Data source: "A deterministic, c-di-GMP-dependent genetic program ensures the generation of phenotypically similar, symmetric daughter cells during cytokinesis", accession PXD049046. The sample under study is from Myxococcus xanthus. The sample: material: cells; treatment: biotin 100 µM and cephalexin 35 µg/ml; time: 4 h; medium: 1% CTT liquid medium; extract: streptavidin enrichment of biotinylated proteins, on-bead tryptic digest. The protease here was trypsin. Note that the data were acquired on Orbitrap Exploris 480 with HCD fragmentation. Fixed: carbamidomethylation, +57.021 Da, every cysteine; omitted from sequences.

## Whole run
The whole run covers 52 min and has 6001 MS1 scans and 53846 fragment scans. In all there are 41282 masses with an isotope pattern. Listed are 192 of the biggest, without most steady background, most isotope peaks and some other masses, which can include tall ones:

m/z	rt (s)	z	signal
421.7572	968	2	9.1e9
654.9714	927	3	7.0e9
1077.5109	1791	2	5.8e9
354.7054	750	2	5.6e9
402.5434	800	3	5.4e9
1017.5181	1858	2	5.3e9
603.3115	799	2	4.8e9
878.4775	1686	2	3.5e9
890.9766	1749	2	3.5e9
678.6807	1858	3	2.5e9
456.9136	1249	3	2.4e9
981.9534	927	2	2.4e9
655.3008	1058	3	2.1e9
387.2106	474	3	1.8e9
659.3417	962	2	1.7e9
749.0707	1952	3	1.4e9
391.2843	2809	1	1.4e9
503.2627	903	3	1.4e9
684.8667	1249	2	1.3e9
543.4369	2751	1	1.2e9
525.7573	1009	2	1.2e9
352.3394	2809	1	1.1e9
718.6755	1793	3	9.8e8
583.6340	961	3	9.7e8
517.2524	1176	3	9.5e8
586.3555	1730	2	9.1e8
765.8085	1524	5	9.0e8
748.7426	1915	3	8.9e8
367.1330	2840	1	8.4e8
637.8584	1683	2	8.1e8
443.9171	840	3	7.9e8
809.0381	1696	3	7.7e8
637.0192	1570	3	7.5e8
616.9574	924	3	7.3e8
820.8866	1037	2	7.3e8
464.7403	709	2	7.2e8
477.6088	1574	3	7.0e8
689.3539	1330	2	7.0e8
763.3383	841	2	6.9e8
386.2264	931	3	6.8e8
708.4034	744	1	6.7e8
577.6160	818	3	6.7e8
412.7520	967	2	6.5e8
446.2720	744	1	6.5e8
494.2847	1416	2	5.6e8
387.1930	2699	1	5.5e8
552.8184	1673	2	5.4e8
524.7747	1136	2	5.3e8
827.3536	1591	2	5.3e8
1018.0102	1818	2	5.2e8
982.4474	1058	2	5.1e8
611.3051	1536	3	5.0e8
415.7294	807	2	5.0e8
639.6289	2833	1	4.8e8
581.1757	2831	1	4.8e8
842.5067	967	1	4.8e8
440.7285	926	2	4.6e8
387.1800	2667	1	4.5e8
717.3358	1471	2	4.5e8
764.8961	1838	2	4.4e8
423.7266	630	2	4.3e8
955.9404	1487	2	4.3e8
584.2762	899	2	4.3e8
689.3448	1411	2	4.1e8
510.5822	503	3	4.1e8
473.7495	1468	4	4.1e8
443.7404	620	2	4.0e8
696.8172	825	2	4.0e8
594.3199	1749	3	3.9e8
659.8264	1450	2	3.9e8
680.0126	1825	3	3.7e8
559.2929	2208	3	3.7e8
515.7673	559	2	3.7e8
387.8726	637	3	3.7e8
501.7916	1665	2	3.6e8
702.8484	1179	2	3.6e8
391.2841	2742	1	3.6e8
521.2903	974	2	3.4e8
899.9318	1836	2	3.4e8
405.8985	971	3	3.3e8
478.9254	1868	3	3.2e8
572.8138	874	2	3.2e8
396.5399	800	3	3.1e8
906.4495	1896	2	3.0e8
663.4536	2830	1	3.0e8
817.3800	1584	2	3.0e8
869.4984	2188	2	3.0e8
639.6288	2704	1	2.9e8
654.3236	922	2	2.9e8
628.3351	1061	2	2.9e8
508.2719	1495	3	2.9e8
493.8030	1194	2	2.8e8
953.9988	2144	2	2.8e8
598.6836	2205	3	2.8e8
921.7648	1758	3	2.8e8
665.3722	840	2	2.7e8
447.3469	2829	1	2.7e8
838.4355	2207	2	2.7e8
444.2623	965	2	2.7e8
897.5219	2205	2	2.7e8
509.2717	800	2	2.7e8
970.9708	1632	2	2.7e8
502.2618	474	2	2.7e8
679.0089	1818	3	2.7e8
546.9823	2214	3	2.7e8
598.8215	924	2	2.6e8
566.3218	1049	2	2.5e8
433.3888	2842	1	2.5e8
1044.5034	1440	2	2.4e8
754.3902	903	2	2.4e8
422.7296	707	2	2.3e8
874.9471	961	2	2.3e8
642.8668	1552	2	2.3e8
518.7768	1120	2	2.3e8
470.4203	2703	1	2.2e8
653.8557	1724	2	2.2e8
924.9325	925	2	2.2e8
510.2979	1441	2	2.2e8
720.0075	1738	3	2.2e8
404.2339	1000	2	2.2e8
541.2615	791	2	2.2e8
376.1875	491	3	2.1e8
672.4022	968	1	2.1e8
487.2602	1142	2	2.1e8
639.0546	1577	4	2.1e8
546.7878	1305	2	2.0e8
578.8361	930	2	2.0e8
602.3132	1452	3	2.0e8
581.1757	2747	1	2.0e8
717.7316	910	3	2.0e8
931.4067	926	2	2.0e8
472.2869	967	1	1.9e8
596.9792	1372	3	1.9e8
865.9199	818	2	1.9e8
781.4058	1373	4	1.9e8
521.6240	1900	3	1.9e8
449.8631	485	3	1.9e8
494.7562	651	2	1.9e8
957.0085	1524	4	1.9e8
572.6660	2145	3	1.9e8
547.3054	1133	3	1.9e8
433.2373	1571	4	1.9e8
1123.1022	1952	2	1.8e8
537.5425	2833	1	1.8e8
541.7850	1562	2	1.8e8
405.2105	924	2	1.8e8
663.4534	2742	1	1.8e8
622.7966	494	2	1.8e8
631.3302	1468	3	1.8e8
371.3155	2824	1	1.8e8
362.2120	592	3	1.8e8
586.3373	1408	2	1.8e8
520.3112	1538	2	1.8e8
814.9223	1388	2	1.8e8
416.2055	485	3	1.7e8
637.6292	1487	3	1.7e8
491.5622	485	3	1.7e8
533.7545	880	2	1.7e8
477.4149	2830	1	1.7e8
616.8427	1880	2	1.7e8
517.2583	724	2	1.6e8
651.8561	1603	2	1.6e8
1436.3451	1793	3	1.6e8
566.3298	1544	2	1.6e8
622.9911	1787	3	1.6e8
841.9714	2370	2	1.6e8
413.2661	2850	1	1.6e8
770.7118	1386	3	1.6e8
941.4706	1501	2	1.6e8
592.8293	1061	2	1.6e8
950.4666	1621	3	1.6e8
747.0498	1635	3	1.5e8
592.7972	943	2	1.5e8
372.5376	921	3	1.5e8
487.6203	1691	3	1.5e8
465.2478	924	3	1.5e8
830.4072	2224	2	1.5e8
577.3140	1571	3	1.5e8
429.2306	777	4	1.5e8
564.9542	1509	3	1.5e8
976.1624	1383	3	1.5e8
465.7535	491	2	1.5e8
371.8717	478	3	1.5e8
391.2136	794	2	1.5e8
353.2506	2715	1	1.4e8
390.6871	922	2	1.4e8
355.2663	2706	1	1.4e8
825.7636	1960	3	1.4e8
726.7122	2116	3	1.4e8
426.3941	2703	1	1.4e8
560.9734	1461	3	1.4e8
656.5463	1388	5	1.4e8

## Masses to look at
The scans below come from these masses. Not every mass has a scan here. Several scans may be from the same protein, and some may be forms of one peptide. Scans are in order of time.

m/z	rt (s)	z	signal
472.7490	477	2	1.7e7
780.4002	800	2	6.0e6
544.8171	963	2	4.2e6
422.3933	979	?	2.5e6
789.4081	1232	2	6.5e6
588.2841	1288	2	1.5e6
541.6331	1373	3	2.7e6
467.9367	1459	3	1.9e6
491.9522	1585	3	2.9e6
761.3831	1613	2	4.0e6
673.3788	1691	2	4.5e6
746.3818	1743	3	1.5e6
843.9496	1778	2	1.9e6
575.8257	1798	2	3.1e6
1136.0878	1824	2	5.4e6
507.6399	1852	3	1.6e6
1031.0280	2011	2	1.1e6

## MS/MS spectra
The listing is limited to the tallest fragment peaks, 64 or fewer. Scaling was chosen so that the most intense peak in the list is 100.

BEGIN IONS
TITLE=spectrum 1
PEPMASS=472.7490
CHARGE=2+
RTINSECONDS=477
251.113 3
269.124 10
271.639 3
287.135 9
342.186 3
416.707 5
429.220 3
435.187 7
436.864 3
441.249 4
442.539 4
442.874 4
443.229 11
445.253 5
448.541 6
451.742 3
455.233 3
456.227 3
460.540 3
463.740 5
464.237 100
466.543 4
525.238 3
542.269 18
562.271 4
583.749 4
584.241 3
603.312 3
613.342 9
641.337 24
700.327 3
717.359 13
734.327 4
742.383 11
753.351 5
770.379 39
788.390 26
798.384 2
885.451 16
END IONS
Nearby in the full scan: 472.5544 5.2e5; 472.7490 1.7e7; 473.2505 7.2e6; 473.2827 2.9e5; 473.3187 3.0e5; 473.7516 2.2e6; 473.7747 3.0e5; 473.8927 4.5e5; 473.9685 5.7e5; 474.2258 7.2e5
Sequence: RANEAVER
Conf.: confident
Peak annotations:
* 271.64 = b5^2+
* 287.14 = y2-NH3
* 342.19 = b3
* 463.74 = parent-H2O^2+
* 464.24 = parent-NH3^2+
* 525.24 = b5-NH3
* 542.27 = b5
* 603.31 = y5
* 613.34 = a6
* 641.34 = b6
* 700.33 = y6-NH3
* 717.36 = y6
* 742.38 = a7
* 753.35 = b7-NH3
* 770.38 = b7
* 788.39 = y7

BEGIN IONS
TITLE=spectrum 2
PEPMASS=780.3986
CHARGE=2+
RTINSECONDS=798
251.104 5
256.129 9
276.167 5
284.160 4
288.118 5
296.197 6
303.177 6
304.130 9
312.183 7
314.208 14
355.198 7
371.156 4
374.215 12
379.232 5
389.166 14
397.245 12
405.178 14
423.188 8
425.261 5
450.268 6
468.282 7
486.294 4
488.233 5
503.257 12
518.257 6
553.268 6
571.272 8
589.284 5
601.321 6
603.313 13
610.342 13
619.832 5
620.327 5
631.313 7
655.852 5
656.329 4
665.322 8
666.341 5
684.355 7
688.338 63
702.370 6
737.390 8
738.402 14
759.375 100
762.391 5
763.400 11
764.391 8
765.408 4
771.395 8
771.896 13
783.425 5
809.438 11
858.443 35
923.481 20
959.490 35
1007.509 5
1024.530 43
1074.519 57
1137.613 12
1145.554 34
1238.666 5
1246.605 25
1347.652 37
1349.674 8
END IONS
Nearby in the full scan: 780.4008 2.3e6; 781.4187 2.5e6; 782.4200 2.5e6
Sequence: LVTTADTVAGQEAQR
Conf.: fairly confident
Peak annotations:
* 288.12 = internal TAD
* 296.20 = b3-H2O
* 303.18 = y2
* 314.21 = b3
* 374.22 = y3
* 389.17 = internal TTAD
* 397.25 = b4-H2O
* 468.28 = b5-H2O
* 486.29 = b5
* 503.26 = y4
* 601.32 = b6
* 631.31 = y5
* 665.32 = y13-H2O^2+
* 684.36 = b7-H2O
* 688.34 = y6
* 702.37 = b7
* 759.38 = y7
* 771.40 = parent-H2O^2+
* 771.90 = parent-NH3^2+
* 783.43 = b8-H2O
* 858.44 = y8
* 959.49 = y9
* 1074.52 = y10
* 1145.55 = y11
* 1246.61 = y12
* 1347.65 = y13

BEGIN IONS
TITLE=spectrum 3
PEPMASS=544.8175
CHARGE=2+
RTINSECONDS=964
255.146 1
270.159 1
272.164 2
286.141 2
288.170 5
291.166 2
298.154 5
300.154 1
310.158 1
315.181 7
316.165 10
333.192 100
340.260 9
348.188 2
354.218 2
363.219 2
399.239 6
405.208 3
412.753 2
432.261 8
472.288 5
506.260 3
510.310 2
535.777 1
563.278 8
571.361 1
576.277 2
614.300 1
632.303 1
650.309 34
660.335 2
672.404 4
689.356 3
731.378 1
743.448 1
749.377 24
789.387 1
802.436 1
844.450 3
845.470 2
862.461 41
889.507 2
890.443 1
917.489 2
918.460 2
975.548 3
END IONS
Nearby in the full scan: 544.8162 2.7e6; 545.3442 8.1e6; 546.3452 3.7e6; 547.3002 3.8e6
Sequence: IILVSGTGGSGK
Conf.: confident
Peak annotations:
* 291.17 = y3
* 340.26 = b3
* 348.19 = y4
* 405.21 = y5
* 506.26 = y6
* 563.28 = y7
* 632.30 = y8-H2O
* 650.31 = y8
* 749.38 = y9
* 844.45 = y10-H2O
* 862.46 = y10
* 975.55 = y11

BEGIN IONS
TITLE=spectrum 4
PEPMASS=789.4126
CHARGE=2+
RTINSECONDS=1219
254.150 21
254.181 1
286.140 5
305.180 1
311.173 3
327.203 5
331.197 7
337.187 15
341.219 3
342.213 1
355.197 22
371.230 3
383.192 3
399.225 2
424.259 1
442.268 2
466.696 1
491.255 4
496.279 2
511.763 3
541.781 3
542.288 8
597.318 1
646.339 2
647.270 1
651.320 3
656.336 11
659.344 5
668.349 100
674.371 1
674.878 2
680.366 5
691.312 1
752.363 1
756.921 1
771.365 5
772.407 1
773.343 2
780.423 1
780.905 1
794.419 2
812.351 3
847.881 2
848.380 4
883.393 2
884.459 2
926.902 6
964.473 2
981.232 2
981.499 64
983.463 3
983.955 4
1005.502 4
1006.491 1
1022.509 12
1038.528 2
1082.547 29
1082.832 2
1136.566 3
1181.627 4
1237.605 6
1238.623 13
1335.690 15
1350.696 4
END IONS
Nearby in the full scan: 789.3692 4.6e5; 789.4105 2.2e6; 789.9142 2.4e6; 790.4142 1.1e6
Sequence: EIPGVTPLDNPNPSK
Conf.: confident
Peak annotations:
* 254.15 = internal PGV
* 331.20 = y3
* 355.20 = internal PGVT
* 491.26 = y9^2+
* 496.28 = b5
* 541.78 = y10^2+
* 542.29 = y5
* 597.32 = b6
* 656.34 = y6
* 659.34 = y13-H2O^2+
* 668.35 = y13^2+
* 771.37 = y7
* 780.91 = parent-NH3^2+
* 884.46 = y8
* 964.47 = y9-NH3
* 981.50 = y9
* 1082.55 = y10
* 1181.63 = y11
* 1238.62 = y12
* 1335.69 = y13

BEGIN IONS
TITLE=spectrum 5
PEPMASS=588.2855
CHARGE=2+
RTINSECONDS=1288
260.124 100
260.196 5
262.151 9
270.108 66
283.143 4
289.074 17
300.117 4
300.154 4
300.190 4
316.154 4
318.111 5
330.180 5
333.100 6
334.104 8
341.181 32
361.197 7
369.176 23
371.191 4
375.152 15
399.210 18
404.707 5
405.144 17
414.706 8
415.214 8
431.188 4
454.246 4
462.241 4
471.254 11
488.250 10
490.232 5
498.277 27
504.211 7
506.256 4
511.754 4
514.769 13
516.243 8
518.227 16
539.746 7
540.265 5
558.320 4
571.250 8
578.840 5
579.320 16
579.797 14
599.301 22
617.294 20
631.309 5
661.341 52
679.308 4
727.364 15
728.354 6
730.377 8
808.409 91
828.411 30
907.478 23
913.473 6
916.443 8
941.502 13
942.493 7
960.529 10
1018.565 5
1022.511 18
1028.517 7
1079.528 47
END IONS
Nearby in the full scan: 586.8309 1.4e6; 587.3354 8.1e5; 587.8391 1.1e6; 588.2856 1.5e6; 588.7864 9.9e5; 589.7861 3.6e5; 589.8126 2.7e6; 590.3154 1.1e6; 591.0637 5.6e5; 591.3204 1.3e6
Sequence: VLSDMAIADPSG
Conf.: confident
Peak annotations:
* 260.12 = y3
* 300.19 = b3
* 375.15 = y4
* 415.21 = b4
* 617.29 = b6
* 730.38 = b7
* 916.44 = b9

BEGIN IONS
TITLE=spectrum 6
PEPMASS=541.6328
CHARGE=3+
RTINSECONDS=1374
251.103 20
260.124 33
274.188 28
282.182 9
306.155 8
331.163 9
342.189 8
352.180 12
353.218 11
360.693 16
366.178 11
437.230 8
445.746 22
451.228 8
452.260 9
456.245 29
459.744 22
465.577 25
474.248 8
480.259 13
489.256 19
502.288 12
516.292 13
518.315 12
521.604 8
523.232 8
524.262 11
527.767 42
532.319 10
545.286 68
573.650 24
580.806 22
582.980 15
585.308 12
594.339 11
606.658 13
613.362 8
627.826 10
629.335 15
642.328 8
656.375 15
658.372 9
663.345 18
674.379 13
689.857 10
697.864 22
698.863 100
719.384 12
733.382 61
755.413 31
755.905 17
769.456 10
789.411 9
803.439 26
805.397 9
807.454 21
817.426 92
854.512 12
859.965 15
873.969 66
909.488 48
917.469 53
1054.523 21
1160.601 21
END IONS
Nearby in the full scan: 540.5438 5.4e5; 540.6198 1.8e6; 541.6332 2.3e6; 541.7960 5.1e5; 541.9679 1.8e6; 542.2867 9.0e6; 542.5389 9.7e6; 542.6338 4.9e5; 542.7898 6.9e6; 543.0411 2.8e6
Sequence: LLAASLHGADASLEVR
Conf.: confident
Peak annotations:
* 274.19 = y2
* 527.77 = y10^2+
* 545.29 = b12-H2O^2+
* 627.83 = y12^2+
* 656.38 = y6-H2O
* 663.35 = y13^2+
* 674.38 = y6
* 689.86 = y14-H2O^2+
* 698.86 = y14^2+
* 789.41 = y7
* 917.47 = y9
* 1054.52 = y10

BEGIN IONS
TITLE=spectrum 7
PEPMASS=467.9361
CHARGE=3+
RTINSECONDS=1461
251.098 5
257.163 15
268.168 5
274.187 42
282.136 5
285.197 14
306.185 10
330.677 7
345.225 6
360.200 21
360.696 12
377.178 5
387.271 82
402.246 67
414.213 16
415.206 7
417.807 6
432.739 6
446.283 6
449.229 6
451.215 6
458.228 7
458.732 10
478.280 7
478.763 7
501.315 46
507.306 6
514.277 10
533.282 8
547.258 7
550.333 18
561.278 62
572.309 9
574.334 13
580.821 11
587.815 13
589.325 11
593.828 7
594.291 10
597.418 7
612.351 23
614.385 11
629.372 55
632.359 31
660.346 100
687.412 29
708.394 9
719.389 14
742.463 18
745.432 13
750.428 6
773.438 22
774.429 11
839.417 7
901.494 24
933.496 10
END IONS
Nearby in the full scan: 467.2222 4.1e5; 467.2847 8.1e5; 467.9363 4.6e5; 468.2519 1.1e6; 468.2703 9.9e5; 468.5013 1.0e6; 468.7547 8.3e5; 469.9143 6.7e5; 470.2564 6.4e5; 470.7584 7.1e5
Sequence: RGAEFVIQVGAVR
Conf.: confident
Peak annotations:
* 257.16 = y2-NH3
* 274.19 = y2
* 330.68 = b6^2+
* 345.23 = y3
* 402.25 = y4
* 414.21 = b4
* 501.32 = y5
* 533.28 = a5
* 561.28 = b5
* 612.35 = y6-NH3
* 629.37 = y6
* 660.35 = b6
* 742.46 = y7
* 745.43 = a7
* 773.44 = b7
* 901.49 = b8

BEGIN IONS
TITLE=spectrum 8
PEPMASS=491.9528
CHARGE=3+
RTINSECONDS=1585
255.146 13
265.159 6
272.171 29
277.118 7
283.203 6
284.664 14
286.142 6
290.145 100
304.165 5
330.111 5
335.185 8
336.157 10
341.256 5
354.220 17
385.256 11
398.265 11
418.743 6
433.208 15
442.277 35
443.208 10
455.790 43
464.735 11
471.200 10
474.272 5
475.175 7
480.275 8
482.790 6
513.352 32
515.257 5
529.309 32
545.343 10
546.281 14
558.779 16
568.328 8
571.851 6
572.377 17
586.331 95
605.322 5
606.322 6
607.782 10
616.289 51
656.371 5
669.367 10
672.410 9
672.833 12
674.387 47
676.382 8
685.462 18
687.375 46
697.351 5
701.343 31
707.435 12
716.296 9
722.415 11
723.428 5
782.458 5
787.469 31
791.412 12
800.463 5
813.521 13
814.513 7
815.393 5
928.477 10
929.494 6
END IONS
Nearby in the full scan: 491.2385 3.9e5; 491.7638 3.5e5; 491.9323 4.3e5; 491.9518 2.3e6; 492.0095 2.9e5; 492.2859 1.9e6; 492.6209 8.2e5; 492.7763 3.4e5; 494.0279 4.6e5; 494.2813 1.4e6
Sequence: KLVGFELTGSGIPR
Conf.: confident
Peak annotations:
* 255.15 = y2-NH3
* 265.16 = y5^2+
* 272.17 = y2
* 277.12 = internal FE
* 284.66 = y6-H2O^2+
* 304.17 = internal VGF
* 335.19 = y7-H2O^2+
* 341.26 = b3
* 385.26 = y3
* 433.21 = internal VGFE
* 442.28 = y4
* 529.31 = y5
* 545.34 = b5
* 586.33 = y6
* 656.37 = b6-H2O
* 669.37 = y7-H2O
* 674.39 = b6
* 687.38 = y7
* 782.46 = y8-H2O
* 787.47 = b7
* 800.46 = y8

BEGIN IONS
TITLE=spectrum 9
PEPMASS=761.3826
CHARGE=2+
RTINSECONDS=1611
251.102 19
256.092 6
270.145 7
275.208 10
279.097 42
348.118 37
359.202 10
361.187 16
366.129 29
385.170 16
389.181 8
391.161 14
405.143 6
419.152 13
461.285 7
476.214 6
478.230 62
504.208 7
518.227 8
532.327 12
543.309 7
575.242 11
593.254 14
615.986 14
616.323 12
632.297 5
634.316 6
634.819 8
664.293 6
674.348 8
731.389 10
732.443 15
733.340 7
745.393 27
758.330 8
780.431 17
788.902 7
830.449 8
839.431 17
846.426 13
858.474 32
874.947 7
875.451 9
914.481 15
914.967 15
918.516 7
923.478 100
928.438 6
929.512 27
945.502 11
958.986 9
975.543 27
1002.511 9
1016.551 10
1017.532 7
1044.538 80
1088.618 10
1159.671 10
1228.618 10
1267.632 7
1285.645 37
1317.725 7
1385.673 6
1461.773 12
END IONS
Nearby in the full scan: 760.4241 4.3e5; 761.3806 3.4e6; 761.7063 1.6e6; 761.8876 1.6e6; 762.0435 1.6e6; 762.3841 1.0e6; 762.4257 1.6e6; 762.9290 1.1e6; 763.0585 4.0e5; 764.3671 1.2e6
Sequence: KVLSDMAIADPSGFA
Conf.: confident
Peak annotations:
* 389.18 = internal PSGF
* 405.14 = internal SDMA
* 478.23 = y5
* 543.31 = b5
* 575.24 = y6-H2O
* 593.25 = y6
* 634.32 = b13-H2O^2+
* 634.82 = b13-H2O^2+ isotope
* 664.29 = y7
* 674.35 = b6
* 745.39 = b7
* 858.47 = b8
* 929.51 = b9
* 1044.54 = b10
* 1228.62 = b12
* 1267.63 = b13-H2O
* 1285.65 = b13

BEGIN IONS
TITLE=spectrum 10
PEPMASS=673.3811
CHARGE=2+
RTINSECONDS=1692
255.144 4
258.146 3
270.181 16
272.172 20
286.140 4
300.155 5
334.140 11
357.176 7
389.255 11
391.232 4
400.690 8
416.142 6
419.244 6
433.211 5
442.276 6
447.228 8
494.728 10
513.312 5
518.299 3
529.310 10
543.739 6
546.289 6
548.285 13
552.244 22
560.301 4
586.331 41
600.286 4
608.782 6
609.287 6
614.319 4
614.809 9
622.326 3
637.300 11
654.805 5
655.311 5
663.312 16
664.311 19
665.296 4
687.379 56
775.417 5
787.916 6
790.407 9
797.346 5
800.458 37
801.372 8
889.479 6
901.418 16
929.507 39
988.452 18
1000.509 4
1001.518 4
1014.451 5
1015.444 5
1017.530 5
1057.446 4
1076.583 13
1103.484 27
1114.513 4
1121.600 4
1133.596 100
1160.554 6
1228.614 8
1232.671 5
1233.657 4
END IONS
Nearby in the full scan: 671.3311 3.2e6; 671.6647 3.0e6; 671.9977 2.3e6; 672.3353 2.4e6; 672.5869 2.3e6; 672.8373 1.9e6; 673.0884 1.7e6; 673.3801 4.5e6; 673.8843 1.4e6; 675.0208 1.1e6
Compared with scan 8, this peptide measures about 128.09 Da lighter. The peaks in common include scan 8's y2, y4, y5, y6, y7 and y8. Shifted by that mass: that scan's b6 to 546.29 (b5 here).
Sequence: LVGFELTGSGIPR
Conf.: fairly confident
Peak annotations:
* 255.14 = y2-NH3
* 258.15 = internal SGI
* 270.18 = b3
* 272.17 = y2
* 334.14 = internal GFE
* 433.21 = internal VGFE
* 442.28 = y4
* 518.30 = a5
* 529.31 = y5
* 546.29 = b5
* 586.33 = y6
* 687.38 = y7
* 800.46 = y8
* 929.51 = y9
* 1076.58 = y10
* 1133.60 = y11
* 1232.67 = y12

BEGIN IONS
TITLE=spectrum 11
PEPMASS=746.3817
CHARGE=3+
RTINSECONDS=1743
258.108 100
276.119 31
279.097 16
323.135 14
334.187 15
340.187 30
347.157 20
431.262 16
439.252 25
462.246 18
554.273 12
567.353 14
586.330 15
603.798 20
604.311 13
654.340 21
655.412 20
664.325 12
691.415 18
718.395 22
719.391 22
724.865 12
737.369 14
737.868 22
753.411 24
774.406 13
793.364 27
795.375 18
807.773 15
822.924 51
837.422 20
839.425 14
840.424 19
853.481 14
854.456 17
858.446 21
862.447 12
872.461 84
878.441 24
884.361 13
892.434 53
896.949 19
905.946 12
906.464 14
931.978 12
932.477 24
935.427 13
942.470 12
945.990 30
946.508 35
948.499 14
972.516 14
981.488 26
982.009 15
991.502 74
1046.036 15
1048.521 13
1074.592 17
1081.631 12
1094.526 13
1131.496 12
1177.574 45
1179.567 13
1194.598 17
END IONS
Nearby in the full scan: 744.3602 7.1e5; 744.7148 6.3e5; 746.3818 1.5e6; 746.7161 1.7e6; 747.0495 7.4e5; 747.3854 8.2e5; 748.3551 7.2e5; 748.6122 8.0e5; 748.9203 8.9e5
Sequence: VPHQAMEVVGEKPLEVFAEQ
Conf.: confident
Peak annotations:
* 258.11 = y2-H2O
* 276.12 = y2
* 334.19 = b3
* 340.19 = internal PLE
* 347.16 = y3
* 439.25 = internal PLEV
* 462.25 = b4
* 664.33 = b6
* 793.36 = b7
* 822.92 = b15^2+
* 872.46 = b16^2+
* 892.43 = b8
* 932.48 = y8
* 945.99 = b17^2+
* 972.52 = b18-H2O^2+
* 991.50 = b9
* 1046.04 = b19^2+
* 1048.52 = b10
* 1177.57 = b11

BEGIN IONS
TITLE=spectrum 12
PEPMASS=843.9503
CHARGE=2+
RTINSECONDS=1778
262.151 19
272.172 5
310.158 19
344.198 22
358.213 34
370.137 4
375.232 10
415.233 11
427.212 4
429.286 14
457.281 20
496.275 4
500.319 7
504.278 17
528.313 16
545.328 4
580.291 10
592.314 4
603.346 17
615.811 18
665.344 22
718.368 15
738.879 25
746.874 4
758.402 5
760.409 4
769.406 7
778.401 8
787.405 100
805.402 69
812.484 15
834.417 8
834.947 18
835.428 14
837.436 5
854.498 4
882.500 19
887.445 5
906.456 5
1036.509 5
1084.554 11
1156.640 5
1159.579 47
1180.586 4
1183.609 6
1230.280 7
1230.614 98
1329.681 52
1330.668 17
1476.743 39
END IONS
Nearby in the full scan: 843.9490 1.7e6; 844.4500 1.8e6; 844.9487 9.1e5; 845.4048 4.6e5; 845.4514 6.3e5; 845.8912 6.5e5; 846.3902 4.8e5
Sequence: LPFVAK(+226.08)SDVELSR
Conf.: fairly confident
Peak annotations:
* 262.15 = y2
* 344.20 = internal PFV
* 358.21 = b3
* 375.23 = y3
* 415.23 = internal PFVA
* 429.29 = a4
* 457.28 = b4
* 500.32 = a5
* 504.28 = y4
* 528.31 = b5
* 580.29 = y8^2+
* 592.31 = b9^2+
* 603.35 = y5
* 615.81 = y9^2+
* 665.34 = y10^2+
* 718.37 = y6
* 738.88 = y11^2+
* 769.41 = internal PFVAK(+226.08)
* 778.40 = y12-H2O^2+
* 787.41 = y12^2+
* 805.40 = y7
* 834.95 = parent-H2O^2+
* 835.43 = parent-NH3^2+
* 1084.55 = b8
* 1159.58 = y8
* 1183.61 = b9
* 1230.61 = y9
* 1329.68 = y10
* 1476.74 = y11

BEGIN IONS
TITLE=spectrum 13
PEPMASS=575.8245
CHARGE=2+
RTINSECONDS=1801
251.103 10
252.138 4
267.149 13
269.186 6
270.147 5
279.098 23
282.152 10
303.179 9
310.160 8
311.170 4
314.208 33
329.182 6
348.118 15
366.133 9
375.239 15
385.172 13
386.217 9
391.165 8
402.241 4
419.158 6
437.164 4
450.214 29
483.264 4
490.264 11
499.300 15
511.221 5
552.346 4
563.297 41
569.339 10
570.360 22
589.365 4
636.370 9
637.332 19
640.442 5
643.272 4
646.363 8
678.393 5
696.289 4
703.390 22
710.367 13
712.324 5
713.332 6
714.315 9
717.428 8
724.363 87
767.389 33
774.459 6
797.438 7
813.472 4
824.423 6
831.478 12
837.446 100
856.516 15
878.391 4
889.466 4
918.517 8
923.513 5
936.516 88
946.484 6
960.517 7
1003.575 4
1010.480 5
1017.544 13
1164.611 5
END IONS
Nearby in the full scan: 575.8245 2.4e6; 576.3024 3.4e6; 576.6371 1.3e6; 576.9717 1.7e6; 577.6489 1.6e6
Sequence: TLVLSFDLSR
Conf.: confident
Peak annotations:
* 310.16 = y5-H2O^2+
* 314.21 = b3
* 375.24 = y3
* 490.26 = y4
* 637.33 = y5
* 724.36 = y6
* 837.45 = y7
* 936.52 = y8
Probably mixed in: KLGTGLFGGEGFIM(+15.99)QR (3+), giving y2 303.18, y3 450.21, y4 563.30, b6 570.36, y5 710.37, b7 717.43, y6 767.39, b9 831.48, b10 960.52, y9 1010.48, b11 1017.54, b12 1164.61

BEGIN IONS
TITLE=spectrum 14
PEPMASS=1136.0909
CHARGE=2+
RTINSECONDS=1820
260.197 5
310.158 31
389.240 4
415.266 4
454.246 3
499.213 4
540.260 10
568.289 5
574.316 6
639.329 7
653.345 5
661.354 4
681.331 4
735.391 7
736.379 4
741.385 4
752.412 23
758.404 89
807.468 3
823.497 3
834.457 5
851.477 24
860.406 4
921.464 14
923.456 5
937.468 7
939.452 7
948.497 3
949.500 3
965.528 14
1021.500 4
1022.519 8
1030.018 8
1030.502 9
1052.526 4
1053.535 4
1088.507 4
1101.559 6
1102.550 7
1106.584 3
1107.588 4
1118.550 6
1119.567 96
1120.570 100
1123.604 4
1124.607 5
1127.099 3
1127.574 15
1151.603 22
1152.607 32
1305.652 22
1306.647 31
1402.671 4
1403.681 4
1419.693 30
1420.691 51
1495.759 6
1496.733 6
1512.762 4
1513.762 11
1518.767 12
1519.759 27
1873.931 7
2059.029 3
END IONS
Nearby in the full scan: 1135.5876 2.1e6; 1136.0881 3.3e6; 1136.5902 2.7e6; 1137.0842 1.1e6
Sequence: LDKGHNPAVDALADTLYSELK as its M+1 isotope
Conf.: doubtful
Peak annotations:
* 260.20 = y2
* 389.24 = y3
* 568.29 = y10-NH3^2+
* 639.33 = y5
* 735.39 = y6-NH3
* 752.41 = y6
* 1021.50 = y9-H2O
* 1118.55 = b11
* 1152.61 = y10

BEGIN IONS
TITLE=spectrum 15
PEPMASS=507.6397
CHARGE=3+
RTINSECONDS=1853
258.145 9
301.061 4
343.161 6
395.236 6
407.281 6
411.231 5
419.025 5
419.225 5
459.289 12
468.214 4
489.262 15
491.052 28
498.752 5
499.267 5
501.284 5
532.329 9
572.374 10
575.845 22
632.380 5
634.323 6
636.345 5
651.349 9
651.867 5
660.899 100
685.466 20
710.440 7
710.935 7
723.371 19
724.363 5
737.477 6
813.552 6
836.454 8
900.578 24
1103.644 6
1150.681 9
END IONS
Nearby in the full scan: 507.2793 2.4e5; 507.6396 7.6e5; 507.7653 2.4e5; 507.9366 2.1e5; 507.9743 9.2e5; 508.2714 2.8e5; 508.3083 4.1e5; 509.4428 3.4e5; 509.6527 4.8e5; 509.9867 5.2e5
Sequence: TVGLSYSKLIAGLAK
Conf.: confident
Peak annotations:
* 258.15 = b3
* 407.28 = y8^2+
* 459.29 = y5
* 532.33 = y10^2+
* 572.37 = y6
* 575.85 = y11^2+
* 632.38 = y12^2+
* 660.90 = y13^2+
* 685.47 = y7
* 710.44 = y14^2+
* 710.94 = y14^2+ isotope
* 813.55 = y8
* 836.45 = b8
* 900.58 = y9
* 1150.68 = y11

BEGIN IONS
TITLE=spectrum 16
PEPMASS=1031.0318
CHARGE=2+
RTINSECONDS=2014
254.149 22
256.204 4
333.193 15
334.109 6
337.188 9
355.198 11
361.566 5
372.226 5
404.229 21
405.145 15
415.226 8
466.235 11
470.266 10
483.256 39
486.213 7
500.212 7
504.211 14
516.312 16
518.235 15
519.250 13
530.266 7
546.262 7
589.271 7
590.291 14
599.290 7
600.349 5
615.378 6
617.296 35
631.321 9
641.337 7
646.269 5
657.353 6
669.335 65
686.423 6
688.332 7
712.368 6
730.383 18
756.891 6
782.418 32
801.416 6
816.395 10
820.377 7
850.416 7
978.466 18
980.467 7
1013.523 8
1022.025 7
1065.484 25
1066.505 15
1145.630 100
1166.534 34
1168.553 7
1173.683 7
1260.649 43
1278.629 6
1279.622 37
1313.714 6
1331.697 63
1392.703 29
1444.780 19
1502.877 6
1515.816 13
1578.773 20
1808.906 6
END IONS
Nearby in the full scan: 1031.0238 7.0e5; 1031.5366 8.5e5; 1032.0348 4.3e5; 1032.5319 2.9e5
Against scan 5, this peptide measures about 885.49 Da heavier. Shared peaks include scan 5's b6 and b7. Shifted by that mass: scan 5's y3 to 1145.63 (y12 here), y4 to 1260.65 (y13 here).
Sequence: VLSDMAIADPSGFAAVANIAK
Conf.: fairly confident
Peak annotations:
* 334.11 = internal SDM
* 405.15 = internal SDMA
* 415.23 = b4
* 516.31 = y5
* 546.26 = b5
* 599.29 = b6-H2O
* 615.38 = y6
* 617.30 = b6
* 657.35 = y14-H2O^2+
* 686.42 = y7
* 712.37 = b7-H2O
* 730.38 = b7
* 801.42 = b8
* 1022.03 = parent-H2O^2+
* 1145.63 = y12
* 1260.65 = y13
* 1331.70 = y14
* 1444.78 = y15
* 1515.82 = y16

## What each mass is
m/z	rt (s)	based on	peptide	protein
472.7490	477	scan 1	RANEAVER	rplT
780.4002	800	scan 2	LVTTADTVAGQEAQR	arsenite-transporting ATPase (Q1D4F4)
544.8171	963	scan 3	IILVSGTGGSGK	arsenite-transporting ATPase (Q1D4F4)
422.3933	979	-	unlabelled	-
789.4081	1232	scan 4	EIPGVTPLDNPNPSK	DUF676 domain-containing protein (Q1CZ35)
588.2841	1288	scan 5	VLSDMAIADPSG	rplT
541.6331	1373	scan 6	LLAASLHGADASLEVR	arsenite-transporting ATPase (Q1D4F4)
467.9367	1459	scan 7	RGAEFVIQVGAVR	arsenite-transporting ATPase (Q1D4F4)
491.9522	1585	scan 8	KLVGFELTGSGIPR	gcvT
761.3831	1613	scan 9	KVLSDMAIADPSGFA	rplT
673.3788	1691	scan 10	LVGFELTGSGIPR	gcvT
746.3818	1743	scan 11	VPHQAMEVVGEKPLEVFAEQ	arsenite-transporting ATPase (Q1D4F4)
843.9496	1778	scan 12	LPFVAK(+226.08)SDVELSR	arsenite-transporting ATPase (Q1D4F4)
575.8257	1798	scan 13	TLVLSFDLSR	arsenite-transporting ATPase (Q1D4F4)
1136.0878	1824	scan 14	LDKGHNPAVDALADTLYSELK as its M+1 isotope (only a guess)	DUF676 domain-containing protein (Q1CZ35), if the peptide is right
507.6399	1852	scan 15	TVGLSYSKLIAGLAK	rplT
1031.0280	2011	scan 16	VLSDMAIADPSGFAAVANIAK	rplT

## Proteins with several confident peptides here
- Scans 1, 5, 9, 15 and 16: 5 peptides of Large ribosomal subunit protein bL20 (rplT, Q1D6E1). These scans cover residues 33-40, 70-84 and 92-113 of its 115 residues.
- Scans 2, 3, 6, 7, 11, 12 and 13: 7 peptides of arsenite-transporting ATPase (MXAN_4294, Q1D4F4). These scans cover residues 4-15, 33-42, 173-188, 208-222, 276-295 and 328-353 of its 387 residues.
- Scans 8 and 10: 2 peptides of Aminomethyltransferase (gcvT, Q1D7X4). These scans cover residues 283-296 of its 362 residues.